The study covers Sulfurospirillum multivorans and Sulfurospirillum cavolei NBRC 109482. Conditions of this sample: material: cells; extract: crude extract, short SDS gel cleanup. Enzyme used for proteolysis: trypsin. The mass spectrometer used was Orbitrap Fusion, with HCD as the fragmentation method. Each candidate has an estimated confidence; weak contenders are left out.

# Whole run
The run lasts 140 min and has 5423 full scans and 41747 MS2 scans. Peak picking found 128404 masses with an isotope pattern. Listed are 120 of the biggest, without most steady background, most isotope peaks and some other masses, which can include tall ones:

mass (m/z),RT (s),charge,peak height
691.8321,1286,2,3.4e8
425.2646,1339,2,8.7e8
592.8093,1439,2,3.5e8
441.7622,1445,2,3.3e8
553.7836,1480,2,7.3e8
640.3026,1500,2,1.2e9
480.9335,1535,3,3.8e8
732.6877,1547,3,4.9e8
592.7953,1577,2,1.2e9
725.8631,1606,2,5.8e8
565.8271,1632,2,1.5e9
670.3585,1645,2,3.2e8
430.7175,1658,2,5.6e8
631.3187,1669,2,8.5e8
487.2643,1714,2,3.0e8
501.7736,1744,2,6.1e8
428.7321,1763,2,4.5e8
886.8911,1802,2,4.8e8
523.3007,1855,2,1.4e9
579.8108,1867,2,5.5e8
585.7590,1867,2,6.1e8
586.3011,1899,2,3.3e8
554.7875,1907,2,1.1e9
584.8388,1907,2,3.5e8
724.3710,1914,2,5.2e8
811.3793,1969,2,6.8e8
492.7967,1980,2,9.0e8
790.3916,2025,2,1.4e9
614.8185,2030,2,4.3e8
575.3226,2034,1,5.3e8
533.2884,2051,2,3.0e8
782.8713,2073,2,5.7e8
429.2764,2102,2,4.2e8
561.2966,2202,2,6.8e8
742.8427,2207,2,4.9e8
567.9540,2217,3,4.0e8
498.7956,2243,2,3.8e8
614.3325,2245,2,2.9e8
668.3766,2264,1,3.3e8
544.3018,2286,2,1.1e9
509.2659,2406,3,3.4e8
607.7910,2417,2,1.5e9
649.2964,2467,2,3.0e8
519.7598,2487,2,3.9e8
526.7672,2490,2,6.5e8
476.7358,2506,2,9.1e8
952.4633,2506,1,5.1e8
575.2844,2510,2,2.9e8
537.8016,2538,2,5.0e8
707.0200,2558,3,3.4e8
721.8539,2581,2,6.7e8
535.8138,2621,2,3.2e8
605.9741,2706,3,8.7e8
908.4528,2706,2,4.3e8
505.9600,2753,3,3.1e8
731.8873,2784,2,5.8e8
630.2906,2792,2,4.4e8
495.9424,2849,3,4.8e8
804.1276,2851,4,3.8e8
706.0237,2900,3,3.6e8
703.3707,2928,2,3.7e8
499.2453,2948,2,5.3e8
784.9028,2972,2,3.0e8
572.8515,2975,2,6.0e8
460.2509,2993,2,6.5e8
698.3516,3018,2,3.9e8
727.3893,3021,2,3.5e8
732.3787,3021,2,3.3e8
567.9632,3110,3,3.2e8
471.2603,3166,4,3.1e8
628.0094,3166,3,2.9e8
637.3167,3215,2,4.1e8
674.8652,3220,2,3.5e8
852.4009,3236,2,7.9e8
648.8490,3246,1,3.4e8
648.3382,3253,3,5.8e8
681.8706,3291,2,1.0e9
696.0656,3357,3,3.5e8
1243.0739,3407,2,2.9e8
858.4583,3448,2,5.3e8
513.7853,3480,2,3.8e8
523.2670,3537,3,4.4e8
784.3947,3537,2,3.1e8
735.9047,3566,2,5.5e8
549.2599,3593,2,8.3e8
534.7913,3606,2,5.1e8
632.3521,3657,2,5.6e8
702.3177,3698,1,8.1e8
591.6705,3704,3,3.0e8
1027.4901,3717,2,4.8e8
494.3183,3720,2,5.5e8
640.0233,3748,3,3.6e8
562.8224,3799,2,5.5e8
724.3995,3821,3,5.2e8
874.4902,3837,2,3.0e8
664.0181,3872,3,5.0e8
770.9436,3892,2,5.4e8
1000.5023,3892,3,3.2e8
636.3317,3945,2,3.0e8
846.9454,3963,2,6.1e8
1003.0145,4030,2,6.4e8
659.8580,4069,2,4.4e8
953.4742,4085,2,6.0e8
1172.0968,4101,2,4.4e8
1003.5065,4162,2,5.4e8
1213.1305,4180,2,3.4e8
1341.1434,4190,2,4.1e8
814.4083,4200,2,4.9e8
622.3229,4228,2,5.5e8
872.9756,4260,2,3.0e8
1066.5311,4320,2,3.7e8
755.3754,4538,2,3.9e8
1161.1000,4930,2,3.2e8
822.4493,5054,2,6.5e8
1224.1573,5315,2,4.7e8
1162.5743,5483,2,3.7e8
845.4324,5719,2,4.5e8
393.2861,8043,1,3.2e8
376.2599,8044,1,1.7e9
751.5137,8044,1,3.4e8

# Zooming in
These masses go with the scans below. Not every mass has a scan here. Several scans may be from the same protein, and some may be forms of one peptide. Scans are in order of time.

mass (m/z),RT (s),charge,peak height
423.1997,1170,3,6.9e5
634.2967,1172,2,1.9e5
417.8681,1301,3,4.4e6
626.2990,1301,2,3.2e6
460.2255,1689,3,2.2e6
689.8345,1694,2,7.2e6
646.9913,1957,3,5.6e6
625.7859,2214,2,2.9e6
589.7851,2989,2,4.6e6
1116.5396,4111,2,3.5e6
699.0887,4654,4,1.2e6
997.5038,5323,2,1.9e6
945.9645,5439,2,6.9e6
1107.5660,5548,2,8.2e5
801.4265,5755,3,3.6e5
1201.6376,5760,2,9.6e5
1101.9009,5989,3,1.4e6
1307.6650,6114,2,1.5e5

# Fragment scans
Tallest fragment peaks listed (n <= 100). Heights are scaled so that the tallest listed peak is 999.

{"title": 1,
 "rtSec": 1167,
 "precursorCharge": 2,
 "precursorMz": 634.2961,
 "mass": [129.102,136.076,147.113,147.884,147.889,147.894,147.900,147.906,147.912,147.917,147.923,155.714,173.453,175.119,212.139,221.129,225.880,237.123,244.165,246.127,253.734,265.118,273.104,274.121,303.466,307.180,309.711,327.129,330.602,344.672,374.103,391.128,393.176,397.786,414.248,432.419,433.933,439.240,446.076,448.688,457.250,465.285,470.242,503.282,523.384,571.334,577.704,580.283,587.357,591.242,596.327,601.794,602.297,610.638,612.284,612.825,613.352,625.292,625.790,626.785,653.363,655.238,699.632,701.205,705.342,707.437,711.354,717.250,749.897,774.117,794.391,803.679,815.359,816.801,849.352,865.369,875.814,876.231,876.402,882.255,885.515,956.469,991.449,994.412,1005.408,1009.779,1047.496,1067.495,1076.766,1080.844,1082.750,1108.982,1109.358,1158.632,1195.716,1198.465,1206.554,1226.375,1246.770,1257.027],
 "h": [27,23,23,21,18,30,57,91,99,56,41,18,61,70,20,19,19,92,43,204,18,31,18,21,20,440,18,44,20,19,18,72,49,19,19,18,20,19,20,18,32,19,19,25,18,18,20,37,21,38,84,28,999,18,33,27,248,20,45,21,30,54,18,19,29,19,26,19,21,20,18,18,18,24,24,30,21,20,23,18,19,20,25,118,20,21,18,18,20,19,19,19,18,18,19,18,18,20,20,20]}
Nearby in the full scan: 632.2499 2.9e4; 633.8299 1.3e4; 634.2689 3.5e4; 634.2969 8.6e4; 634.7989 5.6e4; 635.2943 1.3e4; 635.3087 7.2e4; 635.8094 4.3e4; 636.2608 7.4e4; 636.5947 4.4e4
Proposed peptide: TYQM(ox)DPANRR (90%)
What each peak is:
- y1, 175.12
- y5, 613.35
- y5^2+, 307.18
- b2, 265.12
- b3, 393.18
- b5, 655.24
- y5-NH3, 596.33
- y6-NH3, 711.35
- b5-CH4SO, 591.24
- a2, 237.12
- parent-CH4SO^2+, 602.30
- parent-H2O^2+, 625.29
- internal QM(ox)D, 391.13
- internal PANR, 439.24
- immonium Y, 136.08

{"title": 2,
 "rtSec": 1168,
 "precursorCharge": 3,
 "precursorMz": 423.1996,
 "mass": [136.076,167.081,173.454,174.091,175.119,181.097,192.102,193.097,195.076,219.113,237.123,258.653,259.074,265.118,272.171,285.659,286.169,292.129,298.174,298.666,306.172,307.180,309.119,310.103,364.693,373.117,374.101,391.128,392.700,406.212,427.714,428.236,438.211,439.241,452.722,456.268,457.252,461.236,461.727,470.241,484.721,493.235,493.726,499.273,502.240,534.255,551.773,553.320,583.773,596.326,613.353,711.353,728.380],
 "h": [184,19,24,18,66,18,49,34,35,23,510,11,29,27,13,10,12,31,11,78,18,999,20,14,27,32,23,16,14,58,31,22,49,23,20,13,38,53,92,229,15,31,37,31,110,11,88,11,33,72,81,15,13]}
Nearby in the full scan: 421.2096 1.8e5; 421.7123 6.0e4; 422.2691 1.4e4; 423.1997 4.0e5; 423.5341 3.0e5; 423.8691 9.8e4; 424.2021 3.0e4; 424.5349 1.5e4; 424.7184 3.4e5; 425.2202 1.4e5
Same neutral mass as scan 1, at another charge and at about the same time. The peaks in common include that scan's b2, y1, y5 and y5^2+.
Proposed peptide: TYQM(ox)DPANRR (99%)
What each peak is:
- y1, 175.12
- y4^2+, 258.65
- y5, 613.35
- y5^2+, 307.18
- y6, 728.38
- y6^2+, 364.69
- y7^2+, 438.21
- y8^2+, 502.24
- y9^2+, 583.77
- b2, 265.12
- y3-NH3, 428.24
- y4-NH3, 499.27
- y5-NH3, 596.33
- y5-NH3^2+, 298.67
- y6-NH3, 711.35
- y7-CH4SO^2+, 406.21
- y8-CH4SO^2+, 470.24
- y8-H2O^2+, 493.24
- y8-NH3^2+, 493.73
- y9-CH4SO^2+, 551.77
- a2, 237.12
- internal YQ, 292.13
- internal QM(ox)D, 391.13
- internal PANR, 439.24
- immonium Y, 136.08

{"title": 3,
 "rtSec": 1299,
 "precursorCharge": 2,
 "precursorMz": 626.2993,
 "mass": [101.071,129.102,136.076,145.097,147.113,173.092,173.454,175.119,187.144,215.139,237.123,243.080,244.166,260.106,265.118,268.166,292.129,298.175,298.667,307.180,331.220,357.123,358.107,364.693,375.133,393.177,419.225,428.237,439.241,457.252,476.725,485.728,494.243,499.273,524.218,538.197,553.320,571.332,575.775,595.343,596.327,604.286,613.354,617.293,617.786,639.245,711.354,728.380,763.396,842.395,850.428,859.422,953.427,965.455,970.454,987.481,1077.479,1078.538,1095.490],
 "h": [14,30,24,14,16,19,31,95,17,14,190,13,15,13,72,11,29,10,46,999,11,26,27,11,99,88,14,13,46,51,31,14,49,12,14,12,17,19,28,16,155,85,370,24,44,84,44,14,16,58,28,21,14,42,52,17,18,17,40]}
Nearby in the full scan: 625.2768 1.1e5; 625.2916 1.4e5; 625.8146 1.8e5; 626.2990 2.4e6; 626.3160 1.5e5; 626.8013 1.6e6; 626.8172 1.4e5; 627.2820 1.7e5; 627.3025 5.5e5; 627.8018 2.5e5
Compared with scan 2, the neutral mass is about 15.99 Da lighter. The peaks in common include that scan's b2, y1, y5, y5^2+, y6 and y6^2+. Moved by the same mass, divided by the ion's charge: scan 2's y8^2+ to 494.24, y9^2+ to 575.78.
Proposed peptide: TYQMDPANRR (99%)
What each peak is:
- y1, 175.12
- y2, 331.22
- y5, 613.35
- y5^2+, 307.18
- y6, 728.38
- y6^2+, 364.69
- y7, 859.42
- y8, 987.48
- y8^2+, 494.24
- y9^2+, 575.78
- b2, 265.12
- b3, 393.18
- b4, 524.22
- b5, 639.25
- b9, 1077.48
- y3-NH3, 428.24
- y4-NH3, 499.27
- y5-NH3, 596.33
- y5-NH3^2+, 298.67
- y6-NH3, 711.35
- y7-NH3, 842.40
- y8-NH3, 970.45
- y8-NH3^2+, 485.73
- a2, 237.12
- parent-H2O^2+, 617.29
- parent-NH3^2+, 617.79
- internal QM, 260.11
- internal YQ, 292.13
- internal QMD, 375.13
- internal PANR, 439.24
- internal YQMD, 538.20
- immonium Q, 101.07
- immonium Y, 136.08
Probable co-eluting peptide: ATLDSGTSVGTNK (2+), giving y1 147.11, b2 173.09, y4 419.23, y8 763.40, y9 850.43, y10 965.46, y11 1078.54

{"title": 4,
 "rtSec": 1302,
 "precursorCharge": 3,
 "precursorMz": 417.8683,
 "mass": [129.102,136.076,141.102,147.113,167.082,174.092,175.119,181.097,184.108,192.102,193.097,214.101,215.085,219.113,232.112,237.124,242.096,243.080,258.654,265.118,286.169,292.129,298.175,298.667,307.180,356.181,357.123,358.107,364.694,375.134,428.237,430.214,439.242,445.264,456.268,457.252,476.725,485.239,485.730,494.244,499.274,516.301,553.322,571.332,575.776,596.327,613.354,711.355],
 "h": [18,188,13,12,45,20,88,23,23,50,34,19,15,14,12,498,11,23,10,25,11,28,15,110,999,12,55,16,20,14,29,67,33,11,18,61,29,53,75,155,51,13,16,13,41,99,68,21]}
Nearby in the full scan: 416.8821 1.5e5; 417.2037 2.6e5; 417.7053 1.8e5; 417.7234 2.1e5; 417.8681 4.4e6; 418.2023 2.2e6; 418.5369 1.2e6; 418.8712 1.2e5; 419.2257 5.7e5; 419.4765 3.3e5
Same neutral mass as scan 3, in a different charge state and at about the same time. The peaks in common include that scan's b2, y1, y5, y5^2+, y6^2+, y8^2+ and y9^2+.
Proposed peptide: TYQMDPANRR (99%)
What each peak is:
- y1, 175.12
- y3, 445.26
- y4, 516.30
- y4^2+, 258.65
- y5, 613.35
- y5^2+, 307.18
- y6^2+, 364.69
- y7^2+, 430.21
- y8^2+, 494.24
- y9^2+, 575.78
- b2, 265.12
- y3-NH3, 428.24
- y4-NH3, 499.27
- y5-NH3, 596.33
- y5-NH3^2+, 298.67
- y6-NH3, 711.36
- y6-NH3^2+, 356.18
- y8-H2O^2+, 485.24
- y8-NH3^2+, 485.73
- a2, 237.12
- internal YQ, 292.13
- internal QMD, 375.13
- internal PANR, 439.24
- immonium Y, 136.08

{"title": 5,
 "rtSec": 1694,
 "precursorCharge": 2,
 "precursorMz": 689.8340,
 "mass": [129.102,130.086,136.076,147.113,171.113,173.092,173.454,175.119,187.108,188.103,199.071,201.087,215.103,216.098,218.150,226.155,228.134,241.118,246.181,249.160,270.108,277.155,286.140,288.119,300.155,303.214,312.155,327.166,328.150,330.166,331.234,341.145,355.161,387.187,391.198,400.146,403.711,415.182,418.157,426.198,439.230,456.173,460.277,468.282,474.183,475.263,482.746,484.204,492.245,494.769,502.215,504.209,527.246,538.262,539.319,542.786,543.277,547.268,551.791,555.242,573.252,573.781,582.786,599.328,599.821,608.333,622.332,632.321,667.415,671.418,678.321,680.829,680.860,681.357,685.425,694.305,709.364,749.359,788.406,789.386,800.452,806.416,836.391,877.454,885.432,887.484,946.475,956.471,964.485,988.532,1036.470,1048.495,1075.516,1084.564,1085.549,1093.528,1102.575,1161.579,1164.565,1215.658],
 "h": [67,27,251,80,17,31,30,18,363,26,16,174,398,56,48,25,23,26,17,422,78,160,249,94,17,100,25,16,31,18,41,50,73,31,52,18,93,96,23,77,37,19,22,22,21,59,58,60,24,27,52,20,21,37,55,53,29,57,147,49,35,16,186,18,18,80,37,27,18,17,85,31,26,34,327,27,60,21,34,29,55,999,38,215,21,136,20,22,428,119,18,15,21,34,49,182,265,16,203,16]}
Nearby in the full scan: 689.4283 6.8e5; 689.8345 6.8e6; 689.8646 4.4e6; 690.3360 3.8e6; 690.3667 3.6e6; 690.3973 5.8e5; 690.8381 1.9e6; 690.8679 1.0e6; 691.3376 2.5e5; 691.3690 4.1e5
Proposed peptide: DVAESAPSFGDRK (99%)
What each peak is:
- y1, 147.11
- y2, 303.21
- y4, 475.26
- y5, 622.33
- y6, 709.36
- y7, 806.42
- y7^2+, 403.71
- y8, 877.45
- y8^2+, 439.23
- y9, 964.49
- y9^2+, 482.75
- y10, 1093.53
- y10^2+, 547.27
- y11, 1164.57
- y11^2+, 582.79
- y12^2+, 632.32
- b2, 215.10
- b3, 286.14
- b4, 415.18
- b5, 502.22
- b6, 573.25
- y1-H2O, 129.10
- y1-NH3, 130.09
- y7-H2O, 788.41
- y7-NH3, 789.39
- y9-H2O, 946.48
- y10-H2O, 1075.52
- y10-H2O^2+, 538.26
- y11-H2O^2+, 573.78
- b5-H2O, 484.20
- b6-H2O, 555.24
- a2, 187.11
- a4, 387.19
- parent-H2O^2+, 680.83
- internal VA, 171.11
- internal AE-CO, 173.09
- internal AE, 201.09
- internal AES-H2O, 270.11
- internal AES, 288.12
- internal VAE, 300.16
- internal PSFGD, 504.21
Probable co-eluting peptide: YLNTSDPKELAK (2+), giving y2 218.15, b2 277.16, y3 331.23, b3 391.20, y4 460.28, b4 492.25, y6 685.43, b6 694.31, y7 800.45, y8 887.48, y9 988.53, b9 1048.50, y10 1102.58, b10 1161.58, y11 1215.66

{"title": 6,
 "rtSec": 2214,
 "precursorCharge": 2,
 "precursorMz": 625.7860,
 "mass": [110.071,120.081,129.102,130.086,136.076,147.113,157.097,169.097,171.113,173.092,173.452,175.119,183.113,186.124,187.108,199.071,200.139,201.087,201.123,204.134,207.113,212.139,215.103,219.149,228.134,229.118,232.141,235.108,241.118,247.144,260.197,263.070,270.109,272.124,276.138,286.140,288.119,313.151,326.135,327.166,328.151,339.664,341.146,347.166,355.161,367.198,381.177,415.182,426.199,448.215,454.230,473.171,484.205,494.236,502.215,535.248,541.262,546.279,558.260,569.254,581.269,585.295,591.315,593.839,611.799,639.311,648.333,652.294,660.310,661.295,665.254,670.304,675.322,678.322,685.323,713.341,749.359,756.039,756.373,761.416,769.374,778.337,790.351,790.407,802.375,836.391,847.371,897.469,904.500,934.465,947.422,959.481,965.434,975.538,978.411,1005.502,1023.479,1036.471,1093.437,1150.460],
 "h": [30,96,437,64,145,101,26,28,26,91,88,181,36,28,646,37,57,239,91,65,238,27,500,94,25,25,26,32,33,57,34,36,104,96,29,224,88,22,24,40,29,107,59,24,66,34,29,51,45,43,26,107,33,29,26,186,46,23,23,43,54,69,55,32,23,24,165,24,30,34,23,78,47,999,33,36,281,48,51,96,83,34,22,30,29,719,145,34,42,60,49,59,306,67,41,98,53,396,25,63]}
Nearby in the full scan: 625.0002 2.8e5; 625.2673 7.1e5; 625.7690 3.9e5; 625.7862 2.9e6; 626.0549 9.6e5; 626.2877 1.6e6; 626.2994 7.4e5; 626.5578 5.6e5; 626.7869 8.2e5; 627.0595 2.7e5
Against scan 5, this peptide measures about 128.10 Da lighter. Recurring here: that scan's b2, b3, b4 and b5. Moved by the same mass: that scan's y2 to 175.12 (y1 here), y4 to 347.17 (y3 here), y5 to 494.24 (y4 here), y6 to 581.27 (y5 here), y7 to 678.32 (y6 here).
Proposed peptide: DVAESAPSFGDR (99%)
What each peak is:
- y1, 175.12
- y3, 347.17
- y4, 494.24
- y5, 581.27
- y6, 678.32
- y6^2+, 339.66
- y7, 749.36
- y8, 836.39
- y9, 965.43
- y10, 1036.47
- b2, 215.10
- b3, 286.14
- b4, 415.18
- b5, 502.22
- b7, 670.30
- y6-H2O, 660.31
- y6-NH3, 661.30
- y9-H2O, 947.42
- b5-H2O, 484.21
- b7-H2O, 652.29
- a2, 187.11
- internal AP, 169.10
- internal VA, 171.11
- internal AE-CO, 173.09
- internal AE, 201.09
- internal SF-CO, 207.11
- internal SF, 235.11
- internal AES-H2O, 270.11
- internal AES, 288.12
- immonium F, 120.08

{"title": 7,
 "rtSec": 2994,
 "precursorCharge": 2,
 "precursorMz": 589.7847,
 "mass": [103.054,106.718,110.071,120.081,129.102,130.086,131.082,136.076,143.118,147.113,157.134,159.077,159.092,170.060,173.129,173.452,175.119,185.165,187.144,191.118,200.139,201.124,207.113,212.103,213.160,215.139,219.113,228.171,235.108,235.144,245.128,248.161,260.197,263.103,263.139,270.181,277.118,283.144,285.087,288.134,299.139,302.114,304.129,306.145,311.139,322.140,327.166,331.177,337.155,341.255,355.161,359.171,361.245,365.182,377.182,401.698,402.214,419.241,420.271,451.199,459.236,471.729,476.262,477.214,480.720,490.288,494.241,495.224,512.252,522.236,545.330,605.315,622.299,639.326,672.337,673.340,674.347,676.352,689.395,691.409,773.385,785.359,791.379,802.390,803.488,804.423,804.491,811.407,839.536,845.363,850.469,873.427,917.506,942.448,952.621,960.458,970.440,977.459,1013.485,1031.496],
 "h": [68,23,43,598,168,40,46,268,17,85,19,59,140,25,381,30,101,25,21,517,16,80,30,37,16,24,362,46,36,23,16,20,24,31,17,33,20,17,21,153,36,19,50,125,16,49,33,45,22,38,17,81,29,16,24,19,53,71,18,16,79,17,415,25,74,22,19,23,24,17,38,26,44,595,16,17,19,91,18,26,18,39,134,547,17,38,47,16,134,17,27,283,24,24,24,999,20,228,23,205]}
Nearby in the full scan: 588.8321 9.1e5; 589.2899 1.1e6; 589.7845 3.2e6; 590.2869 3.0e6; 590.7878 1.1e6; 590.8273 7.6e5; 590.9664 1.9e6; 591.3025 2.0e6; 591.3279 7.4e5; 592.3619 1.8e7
Proposed peptide: FASAYYGPFR (99%)
What each peak is:
- y1, 175.12
- y3, 419.24
- y4, 476.26
- y5, 639.33
- y6, 802.39
- y6^2+, 401.70
- y7, 873.43
- y8, 960.46
- y9, 1031.50
- b2, 219.11
- b3, 306.15
- b4, 377.18
- y3-NH3, 402.21
- y4-NH3, 459.24
- y5-NH3, 622.30
- y6-NH3, 785.36
- y8-H2O, 942.45
- y8-H2O^2+, 471.73
- y9-H2O, 1013.49
- b3-H2O, 288.13
- b4-H2O, 359.17
- b5-H2O, 522.24
- a2, 191.12
- internal AS-CO, 131.08
- internal AS, 159.08
- internal AY-CO, 207.11
- internal AY, 235.11
- internal PF, 245.13
- internal SAY-H2O, 304.13
- internal SAY, 322.14
- immonium F, 120.08
- immonium Y, 136.08

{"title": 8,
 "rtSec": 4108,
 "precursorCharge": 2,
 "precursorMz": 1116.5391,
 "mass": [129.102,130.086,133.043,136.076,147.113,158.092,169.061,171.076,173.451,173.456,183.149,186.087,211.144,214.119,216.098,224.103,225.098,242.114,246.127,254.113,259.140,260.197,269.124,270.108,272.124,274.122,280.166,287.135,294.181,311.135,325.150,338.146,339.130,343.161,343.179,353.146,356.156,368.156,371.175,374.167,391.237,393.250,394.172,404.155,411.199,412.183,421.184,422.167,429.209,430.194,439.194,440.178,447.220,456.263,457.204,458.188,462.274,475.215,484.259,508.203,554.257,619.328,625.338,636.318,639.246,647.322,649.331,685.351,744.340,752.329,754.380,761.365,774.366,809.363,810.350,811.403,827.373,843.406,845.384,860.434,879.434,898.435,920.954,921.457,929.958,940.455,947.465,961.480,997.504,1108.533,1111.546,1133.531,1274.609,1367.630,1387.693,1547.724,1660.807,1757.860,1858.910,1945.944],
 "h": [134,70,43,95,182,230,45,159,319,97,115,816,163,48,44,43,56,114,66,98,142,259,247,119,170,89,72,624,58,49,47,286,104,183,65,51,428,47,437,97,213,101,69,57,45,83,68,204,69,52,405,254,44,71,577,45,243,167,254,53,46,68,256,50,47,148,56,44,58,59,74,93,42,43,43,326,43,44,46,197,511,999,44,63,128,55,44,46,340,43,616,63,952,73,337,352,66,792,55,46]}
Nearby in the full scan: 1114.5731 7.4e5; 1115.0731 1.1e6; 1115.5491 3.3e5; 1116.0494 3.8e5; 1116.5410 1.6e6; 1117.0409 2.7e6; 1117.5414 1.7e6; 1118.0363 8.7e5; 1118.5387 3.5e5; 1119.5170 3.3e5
Proposed peptide: NATSTPLC(cam)IYNVSGEYAMLK (99%)
What each peak is:
- y1, 147.11
- y2, 260.20
- y3, 391.24
- y4, 462.27
- y5, 625.34
- y6, 754.38
- y7, 811.40
- y8, 898.44
- y9, 997.50
- y10, 1111.55
- y11, 1274.61
- y12, 1387.69
- y13, 1547.72
- y13^2+, 774.37
- y14, 1660.81
- y15, 1757.86
- y15^2+, 879.43
- y16, 1858.91
- y16^2+, 929.96
- y17, 1945.94
- b2, 186.09
- b3, 287.14
- b4, 374.17
- b5, 475.22
- b7, 685.35
- b8, 845.38
- y1-H2O, 129.10
- y1-NH3, 130.09
- y16-H2O^2+, 920.95
- b2-NH3, 169.06
- b3-H2O, 269.12
- b3-NH3, 270.11
- b4-H2O, 356.16
- b5-H2O, 457.20
- b5-NH3, 458.19
- b6-H2O, 554.26
- b8-H2O, 827.37
- b9-H2O, 940.46
- a2, 158.09
- a3, 259.14
- a5, 447.22
- internal PL-CO, 183.15
- internal PL, 211.14
- internal NV, 214.12
- internal LC(cam)-CO, 246.13
- internal LC(cam), 274.12
- internal PLC(cam), 371.18
- internal PLC(cam)I, 484.26
- internal PLC(cam)IY, 647.32
- internal PLC(cam)IYN, 761.37
- immonium C(cam), 133.04
- immonium Y, 136.08
- y16-H2O^2+ isotope, 921.46

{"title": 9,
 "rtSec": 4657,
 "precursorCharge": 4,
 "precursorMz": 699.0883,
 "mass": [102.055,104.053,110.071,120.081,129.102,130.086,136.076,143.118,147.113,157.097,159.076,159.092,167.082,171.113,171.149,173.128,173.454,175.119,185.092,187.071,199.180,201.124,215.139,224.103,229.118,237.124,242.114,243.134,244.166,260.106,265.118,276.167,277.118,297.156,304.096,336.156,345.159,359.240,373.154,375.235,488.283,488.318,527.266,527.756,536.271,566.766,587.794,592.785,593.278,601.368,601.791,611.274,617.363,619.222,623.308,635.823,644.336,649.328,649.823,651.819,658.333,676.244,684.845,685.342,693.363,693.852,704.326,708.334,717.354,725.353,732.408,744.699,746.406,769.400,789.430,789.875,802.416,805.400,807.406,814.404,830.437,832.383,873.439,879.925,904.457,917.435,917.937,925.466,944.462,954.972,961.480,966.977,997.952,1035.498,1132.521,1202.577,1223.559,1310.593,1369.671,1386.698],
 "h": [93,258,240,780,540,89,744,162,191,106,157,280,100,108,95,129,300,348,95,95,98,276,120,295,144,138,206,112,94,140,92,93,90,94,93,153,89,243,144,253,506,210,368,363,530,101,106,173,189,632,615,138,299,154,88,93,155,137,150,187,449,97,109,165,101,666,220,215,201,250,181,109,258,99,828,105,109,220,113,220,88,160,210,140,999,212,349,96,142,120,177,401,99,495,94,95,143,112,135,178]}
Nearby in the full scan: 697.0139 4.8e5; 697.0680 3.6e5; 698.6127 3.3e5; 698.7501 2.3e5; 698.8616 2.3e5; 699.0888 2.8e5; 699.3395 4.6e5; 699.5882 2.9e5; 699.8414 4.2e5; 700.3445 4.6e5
Proposed peptide: QALVHAHAGADMIAPSGMMDGMIEALR (99%)
What each peak is:
- y1, 175.12
- y3, 359.24
- y4, 488.28
- y5, 601.37
- y6, 732.41
- y7, 789.43
- y8, 904.46
- y9, 1035.50
- y11, 1223.56
- y12, 1310.59
- y13^2+, 704.33
- b11^2+, 536.27
- b12, 1202.58
- b12^2+, 601.79
- b13^2+, 658.33
- b14, 1386.70
- b14^2+, 693.85
- b17^2+, 814.40
- b18^2+, 879.93
- b11-H2O^2+, 527.27
- b11-NH3^2+, 527.76
- b12-H2O^2+, 592.79
- b12-NH3^2+, 593.28
- b13-H2O^2+, 649.33
- b13-NH3^2+, 649.82
- b14-NH3, 1369.67
- b14-H2O^2+, 684.85
- b14-NH3^2+, 685.34
- b17-H2O^2+, 805.40
- internal PS-CO, 157.10
- internal AD-CO, 159.08
- internal PS-H2O, 167.08
- internal PS, 185.09
- internal AD, 187.07
- internal IE-CO, 215.14
- internal PSG-H2O, 224.10
- internal PSG, 242.11
- internal IE, 243.13
- internal MDG, 304.10
- internal PSGM, 373.15
- internal PSGMMD, 619.22
- immonium E, 102.06
- immonium M, 104.05
- immonium H, 110.07

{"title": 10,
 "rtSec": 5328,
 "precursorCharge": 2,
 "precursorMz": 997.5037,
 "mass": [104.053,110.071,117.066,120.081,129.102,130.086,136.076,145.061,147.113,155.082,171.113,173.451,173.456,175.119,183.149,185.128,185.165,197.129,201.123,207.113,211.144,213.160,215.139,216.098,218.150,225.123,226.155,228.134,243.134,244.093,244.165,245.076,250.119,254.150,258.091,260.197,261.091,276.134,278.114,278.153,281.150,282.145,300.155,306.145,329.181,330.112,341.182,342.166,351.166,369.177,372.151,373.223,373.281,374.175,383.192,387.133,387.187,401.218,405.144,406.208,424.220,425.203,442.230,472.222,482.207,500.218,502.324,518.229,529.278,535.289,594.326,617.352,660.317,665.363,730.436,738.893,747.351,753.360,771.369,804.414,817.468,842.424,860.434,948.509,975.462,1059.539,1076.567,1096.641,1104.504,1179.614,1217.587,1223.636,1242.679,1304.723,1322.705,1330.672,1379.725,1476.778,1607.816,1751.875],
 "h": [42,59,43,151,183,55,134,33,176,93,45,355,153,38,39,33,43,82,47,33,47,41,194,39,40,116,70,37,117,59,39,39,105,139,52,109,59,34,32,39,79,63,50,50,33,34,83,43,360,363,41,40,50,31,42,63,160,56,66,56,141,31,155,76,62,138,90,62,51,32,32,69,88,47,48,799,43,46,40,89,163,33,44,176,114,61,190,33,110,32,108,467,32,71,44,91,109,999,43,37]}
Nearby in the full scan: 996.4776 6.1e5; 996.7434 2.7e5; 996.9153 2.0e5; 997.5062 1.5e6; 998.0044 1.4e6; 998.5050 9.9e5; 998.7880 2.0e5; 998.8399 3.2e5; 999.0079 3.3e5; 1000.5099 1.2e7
Proposed peptide: EIGSMPGVFQMSIDEIIK (99%)
What each peak is:
- y1, 147.11
- y2, 260.20
- y3, 373.28
- y4, 502.32
- y5, 617.35
- y6, 730.44
- y7, 817.47
- y8, 948.51
- y9, 1076.57
- y10, 1223.64
- y11, 1322.71
- y12, 1379.73
- y13, 1476.78
- y13^2+, 738.89
- y14, 1607.82
- y14^2+, 804.41
- y16, 1751.88
- b2, 243.13
- b3, 300.16
- b4, 387.19
- b5, 518.23
- b8, 771.37
- y1-H2O, 129.10
- y1-NH3, 130.09
- y9-NH3, 1059.54
- b2-H2O, 225.12
- b3-H2O, 282.15
- b4-H2O, 369.18
- b5-H2O, 500.22
- b8-H2O, 753.36
- a2, 215.14
- internal GS-CO, 117.07
- internal GS, 145.06
- internal PG, 155.08
- internal IG, 171.11
- internal SI, 201.12
- internal DE, 245.08
- internal PGV, 254.15
- internal FQ, 276.13
- internal PGVF, 401.22
- internal PGVFQ, 529.28
- internal PGVFQM, 660.32
- immonium M, 104.05
- immonium F, 120.08

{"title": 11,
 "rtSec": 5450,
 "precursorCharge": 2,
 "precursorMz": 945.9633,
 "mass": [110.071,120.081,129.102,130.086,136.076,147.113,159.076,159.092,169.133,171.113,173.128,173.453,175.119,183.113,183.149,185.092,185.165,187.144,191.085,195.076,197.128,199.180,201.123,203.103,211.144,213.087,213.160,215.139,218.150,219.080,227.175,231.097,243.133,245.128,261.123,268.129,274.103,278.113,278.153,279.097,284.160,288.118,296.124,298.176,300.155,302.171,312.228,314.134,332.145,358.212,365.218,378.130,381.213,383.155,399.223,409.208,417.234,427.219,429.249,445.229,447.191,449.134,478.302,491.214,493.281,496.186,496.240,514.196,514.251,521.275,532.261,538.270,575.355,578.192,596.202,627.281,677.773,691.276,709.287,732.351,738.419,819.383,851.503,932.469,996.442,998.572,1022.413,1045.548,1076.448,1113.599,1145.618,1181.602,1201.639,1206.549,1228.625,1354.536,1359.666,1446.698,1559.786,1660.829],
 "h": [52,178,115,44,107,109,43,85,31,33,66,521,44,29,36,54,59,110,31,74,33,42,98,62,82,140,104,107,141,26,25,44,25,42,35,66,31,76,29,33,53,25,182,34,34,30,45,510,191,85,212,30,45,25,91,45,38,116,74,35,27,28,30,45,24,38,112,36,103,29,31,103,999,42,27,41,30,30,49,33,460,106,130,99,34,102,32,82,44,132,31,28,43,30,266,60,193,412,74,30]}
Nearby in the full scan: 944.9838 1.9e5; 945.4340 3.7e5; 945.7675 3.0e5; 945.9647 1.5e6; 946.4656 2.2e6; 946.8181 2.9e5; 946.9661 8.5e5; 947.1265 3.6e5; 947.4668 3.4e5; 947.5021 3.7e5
Proposed peptide: ETTLSMDDFIYPLFAK (99%)
What each peak is:
- y1, 147.11
- y2, 218.15
- y3, 365.22
- y4, 478.30
- y5, 575.36
- y6, 738.42
- y7, 851.50
- y8, 998.57
- y9, 1113.60
- y10, 1228.63
- y11, 1359.67
- y12, 1446.70
- y13, 1559.79
- y14, 1660.83
- b2, 231.10
- b3, 332.15
- b4, 445.23
- b5, 532.26
- y1-H2O, 129.10
- y1-NH3, 130.09
- y2-NH3, 201.12
- b2-H2O, 213.09
- b3-H2O, 314.13
- b4-H2O, 427.22
- b5-H2O, 514.25
- b9-H2O, 1022.41
- a2, 203.10
- a4, 417.23
- internal PL-CO, 183.15
- internal TL-CO, 187.14
- internal SM-CO, 191.09
- internal TL-H2O, 197.13
- internal PL, 211.14
- internal TL, 215.14
- internal SM, 219.08
- internal YP, 261.12
- internal TLS-H2O, 284.16
- internal TLS, 302.17
- internal PLF, 358.21
- internal DDF, 378.13
- internal PLFA, 429.25
- internal LSMD, 447.19
- internal SMDD, 449.13
- internal DDFI, 491.21
- internal FIYP, 521.28
- immonium F, 120.08
- immonium Y, 136.08

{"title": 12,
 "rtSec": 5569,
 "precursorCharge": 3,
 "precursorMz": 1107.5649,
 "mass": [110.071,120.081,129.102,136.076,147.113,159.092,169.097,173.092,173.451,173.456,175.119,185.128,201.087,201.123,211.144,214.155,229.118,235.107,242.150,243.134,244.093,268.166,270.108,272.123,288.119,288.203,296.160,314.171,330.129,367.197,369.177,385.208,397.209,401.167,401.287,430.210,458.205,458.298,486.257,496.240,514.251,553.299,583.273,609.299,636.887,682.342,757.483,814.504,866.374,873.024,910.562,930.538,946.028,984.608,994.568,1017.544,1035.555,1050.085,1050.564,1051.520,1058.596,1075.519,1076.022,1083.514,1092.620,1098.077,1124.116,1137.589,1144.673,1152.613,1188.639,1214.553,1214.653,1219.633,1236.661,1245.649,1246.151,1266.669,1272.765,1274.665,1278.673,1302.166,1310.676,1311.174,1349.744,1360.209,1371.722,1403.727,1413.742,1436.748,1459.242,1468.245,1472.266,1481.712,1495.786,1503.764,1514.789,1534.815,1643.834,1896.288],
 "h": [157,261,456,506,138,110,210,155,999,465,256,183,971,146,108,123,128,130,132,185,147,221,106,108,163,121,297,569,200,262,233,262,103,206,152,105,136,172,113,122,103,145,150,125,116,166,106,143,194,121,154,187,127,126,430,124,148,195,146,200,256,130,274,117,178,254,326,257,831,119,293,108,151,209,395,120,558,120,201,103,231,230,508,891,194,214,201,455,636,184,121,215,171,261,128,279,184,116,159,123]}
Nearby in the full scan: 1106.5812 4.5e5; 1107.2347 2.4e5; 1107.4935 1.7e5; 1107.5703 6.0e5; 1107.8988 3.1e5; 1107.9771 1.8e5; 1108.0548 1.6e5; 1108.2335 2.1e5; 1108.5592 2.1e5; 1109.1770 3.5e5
Proposed peptide: EAIAESVEDEMQGADILM(ox)VKPALAYLDIIR at M+1 (99%)
What each peak is:
- y1, 175.12
- y2, 288.20
- y3, 401.29
- y10, 1144.67
- y11, 1272.77
- y11^2+, 636.89
- y15^2+, 873.02
- y16^2+, 930.54
- y18^2+, 994.57
- y19^2+, 1058.60
- y20^2+, 1124.12
- y21^2+, 1188.64
- y22^2+, 1246.15
- y23^2+, 1310.68
- y24^2+, 1360.21
- y25^2+, 1403.73
- y26^2+, 1468.25
- y27^2+, 1503.76
- b2, 201.09
- b3, 314.17
- b4, 385.21
- b5, 514.25
- y19-NH3^2+, 1050.09
- y23-CH4SO^2+, 1278.67
- y23-NH3^2+, 1302.17
- y25-CH4SO^2+, 1371.72
- y26-H2O^2+, 1459.24
- b3-H2O, 296.16
- b4-H2O, 367.20
- b5-H2O, 496.24
- b6-H2O, 583.27
- b7-H2O, 682.34
- a2, 173.09
- a5, 486.26
- internal PA, 169.10
- internal AI, 185.13
- internal VE-CO, 201.12
- internal VE, 229.12
- internal AY, 235.11
- internal GAD, 244.09
- internal AES-H2O, 270.11
- internal AES, 288.12
- immonium Y, 136.08
- y23^2+ isotope, 1311.17

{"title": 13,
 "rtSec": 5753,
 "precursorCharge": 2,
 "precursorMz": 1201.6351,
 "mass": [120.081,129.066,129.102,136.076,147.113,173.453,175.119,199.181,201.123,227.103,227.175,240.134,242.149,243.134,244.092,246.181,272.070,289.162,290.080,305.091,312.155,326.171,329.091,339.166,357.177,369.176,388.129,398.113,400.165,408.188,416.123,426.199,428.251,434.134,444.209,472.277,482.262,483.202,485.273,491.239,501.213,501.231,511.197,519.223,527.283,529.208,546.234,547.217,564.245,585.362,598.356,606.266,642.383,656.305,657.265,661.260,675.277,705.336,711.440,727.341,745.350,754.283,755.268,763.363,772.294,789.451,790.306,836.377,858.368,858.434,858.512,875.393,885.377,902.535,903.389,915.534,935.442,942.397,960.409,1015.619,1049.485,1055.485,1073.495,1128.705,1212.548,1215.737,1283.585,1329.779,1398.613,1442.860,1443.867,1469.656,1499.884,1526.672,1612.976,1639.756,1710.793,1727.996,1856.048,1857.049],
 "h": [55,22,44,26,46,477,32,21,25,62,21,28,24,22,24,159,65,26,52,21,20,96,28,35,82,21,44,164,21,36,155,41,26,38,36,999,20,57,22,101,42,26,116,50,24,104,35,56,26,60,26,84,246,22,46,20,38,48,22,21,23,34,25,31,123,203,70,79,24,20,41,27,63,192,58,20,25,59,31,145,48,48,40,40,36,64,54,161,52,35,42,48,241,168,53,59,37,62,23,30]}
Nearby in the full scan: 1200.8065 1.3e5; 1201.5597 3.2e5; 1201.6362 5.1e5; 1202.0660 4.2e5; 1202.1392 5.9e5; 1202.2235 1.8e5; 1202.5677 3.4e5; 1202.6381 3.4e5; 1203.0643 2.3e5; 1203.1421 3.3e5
Proposed peptide: EC(cam)GSLQDLGINSIILFGIPEVK (99%)
What each peak is:
- y1, 147.11
- y2, 246.18
- y4, 472.28
- y5, 585.36
- y6, 642.38
- y7, 789.45
- y8, 902.54
- y9, 1015.62
- y10, 1128.71
- y11, 1215.74
- y12, 1329.78
- y13, 1442.86
- y14, 1499.88
- y15, 1612.98
- y16, 1728.00
- y17, 1856.05
- b2, 290.08
- b4, 434.13
- b5, 547.22
- b6, 675.28
- b7, 790.31
- b8, 903.39
- b9, 960.41
- b10, 1073.50
- y1-H2O, 129.10
- b2-H2O, 272.07
- b3-H2O, 329.09
- b4-H2O, 416.12
- b5-H2O, 529.21
- b6-H2O, 657.27
- b7-H2O, 772.29
- b8-H2O, 885.38
- b9-H2O, 942.40
- b10-H2O, 1055.49
- a5, 519.22
- a8, 875.39
- internal II-CO, 199.18
- internal SL, 201.12
- internal PE, 227.10
- internal II, 227.18
- internal LQ, 242.15
- internal QD, 244.09
- internal C(cam)GS, 305.09
- internal PEV, 326.17
- internal INSI, 428.25
- immonium F, 120.08
- y13 isotope, 1443.87
- y17 isotope, 1857.05
Probable co-eluting peptide: ELNSFTALGADAYNVMVDAMNR (2+), giving y1 175.12, b2 243.13, y2 289.16, b3 357.18, b4 444.21, y4 491.24, y5 606.27, y6 705.34, b7 763.36, y7 836.38, y8 935.44, y9 1049.49, y10 1212.55, y11 1283.59, y12 1398.61, y13 1469.66, y14 1526.67, y15 1639.76, y16 1710.79

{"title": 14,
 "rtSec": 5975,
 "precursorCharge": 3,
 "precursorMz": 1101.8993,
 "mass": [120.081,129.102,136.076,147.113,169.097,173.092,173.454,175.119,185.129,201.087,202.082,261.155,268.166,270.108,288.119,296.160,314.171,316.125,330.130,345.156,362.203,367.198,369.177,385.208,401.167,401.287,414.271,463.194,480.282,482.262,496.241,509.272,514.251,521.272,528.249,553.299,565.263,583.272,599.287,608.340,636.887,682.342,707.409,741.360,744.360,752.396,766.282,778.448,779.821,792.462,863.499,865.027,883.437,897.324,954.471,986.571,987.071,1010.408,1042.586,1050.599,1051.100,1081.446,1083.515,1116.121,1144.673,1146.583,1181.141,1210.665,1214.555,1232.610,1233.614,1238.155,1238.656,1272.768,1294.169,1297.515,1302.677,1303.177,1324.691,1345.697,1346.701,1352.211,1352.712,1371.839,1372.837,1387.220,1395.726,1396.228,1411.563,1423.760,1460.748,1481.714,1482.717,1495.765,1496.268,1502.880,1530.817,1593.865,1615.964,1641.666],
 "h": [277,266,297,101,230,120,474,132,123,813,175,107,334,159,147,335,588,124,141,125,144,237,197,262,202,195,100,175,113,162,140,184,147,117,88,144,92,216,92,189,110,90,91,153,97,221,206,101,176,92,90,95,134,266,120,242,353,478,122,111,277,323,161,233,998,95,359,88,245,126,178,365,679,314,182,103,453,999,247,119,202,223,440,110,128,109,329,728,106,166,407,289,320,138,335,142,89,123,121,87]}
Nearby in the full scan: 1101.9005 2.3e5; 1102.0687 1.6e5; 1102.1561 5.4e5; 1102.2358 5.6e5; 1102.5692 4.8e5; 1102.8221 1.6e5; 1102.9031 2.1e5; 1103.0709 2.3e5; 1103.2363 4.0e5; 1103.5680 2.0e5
Proposed peptide: EAIAESVEDEMQGADILMVKPALAYLDIIR (99%)
What each peak is:
- y1, 175.12
- y3, 401.29
- y6, 792.46
- y7, 863.50
- y10, 1144.67
- y11, 1272.77
- y11^2+, 636.89
- y12, 1371.84
- y13, 1502.88
- y14, 1615.96
- y15^2+, 865.03
- y18^2+, 986.57
- y19^2+, 1050.60
- y20^2+, 1116.12
- y22^2+, 1238.16
- y23^2+, 1302.68
- y24^2+, 1352.21
- y25^2+, 1395.73
- y27^2+, 1495.77
- b2, 201.09
- b3, 314.17
- b4, 385.21
- b5, 514.25
- y8-NH3^2+, 480.28
- y23-NH3^2+, 1294.17
- y25-NH3^2+, 1387.22
- b3-H2O, 296.16
- b4-H2O, 367.20
- b5-H2O, 496.24
- b6-H2O, 583.27
- b7-H2O, 682.34
- a2, 173.09
- internal AES-H2O, 270.11
- internal AES, 288.12
- immonium Y, 136.08
- y18^2+ isotope, 987.07
- y22^2+ isotope, 1238.66
- y23^2+ isotope, 1303.18
- y24^2+ isotope, 1352.71
- y12 isotope, 1372.84
- y25^2+ isotope, 1396.23
- y27^2+ isotope, 1496.27

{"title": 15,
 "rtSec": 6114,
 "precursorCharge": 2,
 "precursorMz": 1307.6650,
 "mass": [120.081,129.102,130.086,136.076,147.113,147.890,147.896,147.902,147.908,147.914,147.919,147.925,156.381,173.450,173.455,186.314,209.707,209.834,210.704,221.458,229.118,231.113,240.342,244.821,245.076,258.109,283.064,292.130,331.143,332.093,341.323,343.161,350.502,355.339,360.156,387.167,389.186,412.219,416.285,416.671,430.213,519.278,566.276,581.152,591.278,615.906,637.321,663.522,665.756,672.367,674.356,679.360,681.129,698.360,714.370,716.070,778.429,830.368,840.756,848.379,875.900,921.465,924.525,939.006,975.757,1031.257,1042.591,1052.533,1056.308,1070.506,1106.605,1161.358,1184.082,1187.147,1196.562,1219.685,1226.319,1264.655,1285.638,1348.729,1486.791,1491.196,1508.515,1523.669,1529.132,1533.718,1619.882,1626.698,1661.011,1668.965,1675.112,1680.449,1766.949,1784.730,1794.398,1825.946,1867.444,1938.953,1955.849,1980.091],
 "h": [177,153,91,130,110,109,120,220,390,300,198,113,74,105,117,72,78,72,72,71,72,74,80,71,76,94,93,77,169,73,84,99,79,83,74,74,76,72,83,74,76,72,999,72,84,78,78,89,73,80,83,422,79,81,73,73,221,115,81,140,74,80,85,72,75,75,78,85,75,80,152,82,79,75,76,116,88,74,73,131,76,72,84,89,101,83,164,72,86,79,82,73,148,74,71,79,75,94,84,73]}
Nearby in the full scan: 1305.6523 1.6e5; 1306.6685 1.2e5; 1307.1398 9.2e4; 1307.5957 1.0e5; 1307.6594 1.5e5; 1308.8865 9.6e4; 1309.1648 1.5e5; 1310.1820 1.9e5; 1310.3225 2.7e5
Proposed peptide: EQFETNVFGTLELTNLVLPYMR (90%)
What each peak is:
- y4, 566.28
- y5, 679.36
- y6, 778.43
- y9, 1106.61
- y10, 1219.69
- y11, 1348.73
- y14, 1619.88
- y15, 1766.95
- b2, 258.11
- b7, 848.38
- b3-H2O, 387.17
- b7-H2O, 830.37
- immonium F, 120.08
- immonium Y, 136.08

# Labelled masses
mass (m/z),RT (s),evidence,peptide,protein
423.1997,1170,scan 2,TYQM(ox)DPANRR,hemB
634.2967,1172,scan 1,TYQM(ox)DPANRR,hemB
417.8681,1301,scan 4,TYQMDPANRR,hemB
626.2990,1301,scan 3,TYQMDPANRR,hemB
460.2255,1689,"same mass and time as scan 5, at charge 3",DVAESAPSFGDRK,hemB
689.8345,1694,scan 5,DVAESAPSFGDRK,hemB
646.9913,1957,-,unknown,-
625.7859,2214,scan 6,DVAESAPSFGDR,hemB
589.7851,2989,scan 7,FASAYYGPFR,hemB
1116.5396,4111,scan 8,NATSTPLC(cam)IYNVSGEYAMLK,hemB
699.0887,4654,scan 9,QALVHAHAGADMIAPSGMMDGMIEALR,hemB
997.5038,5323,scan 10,EIGSMPGVFQMSIDEIIK,hemB
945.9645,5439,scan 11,ETTLSMDDFIYPLFAK,hemB
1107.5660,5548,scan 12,EAIAESVEDEMQGADILM(ox)VKPALAYLDIIR at M+1,hemB
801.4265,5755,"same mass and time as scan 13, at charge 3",EC(cam)GSLQDLGINSIILFGIPEVK,hemB
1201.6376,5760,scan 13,EC(cam)GSLQDLGINSIILFGIPEVK,hemB
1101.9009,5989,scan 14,EAIAESVEDEMQGADILMVKPALAYLDIIR,hemB
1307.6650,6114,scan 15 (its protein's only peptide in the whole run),EQFETNVFGTLELTNLVLPYMR,NAD(P)-dependent oxidoreductase YbbO-like (A0AA86AR39) (rests on one peptide)

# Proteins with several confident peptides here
- Scans 1, 2, 3, 4, 5, 6, 7, 8, 9, 10, 11, 12, 13 and 14: 10 peptides of Delta-aminolevulinic acid dehydratase (hemB, A0AA86DXA6). These scans cover residues 20-35, 43-82, 149-175, 195-257 and 261-280 of its 324 residues.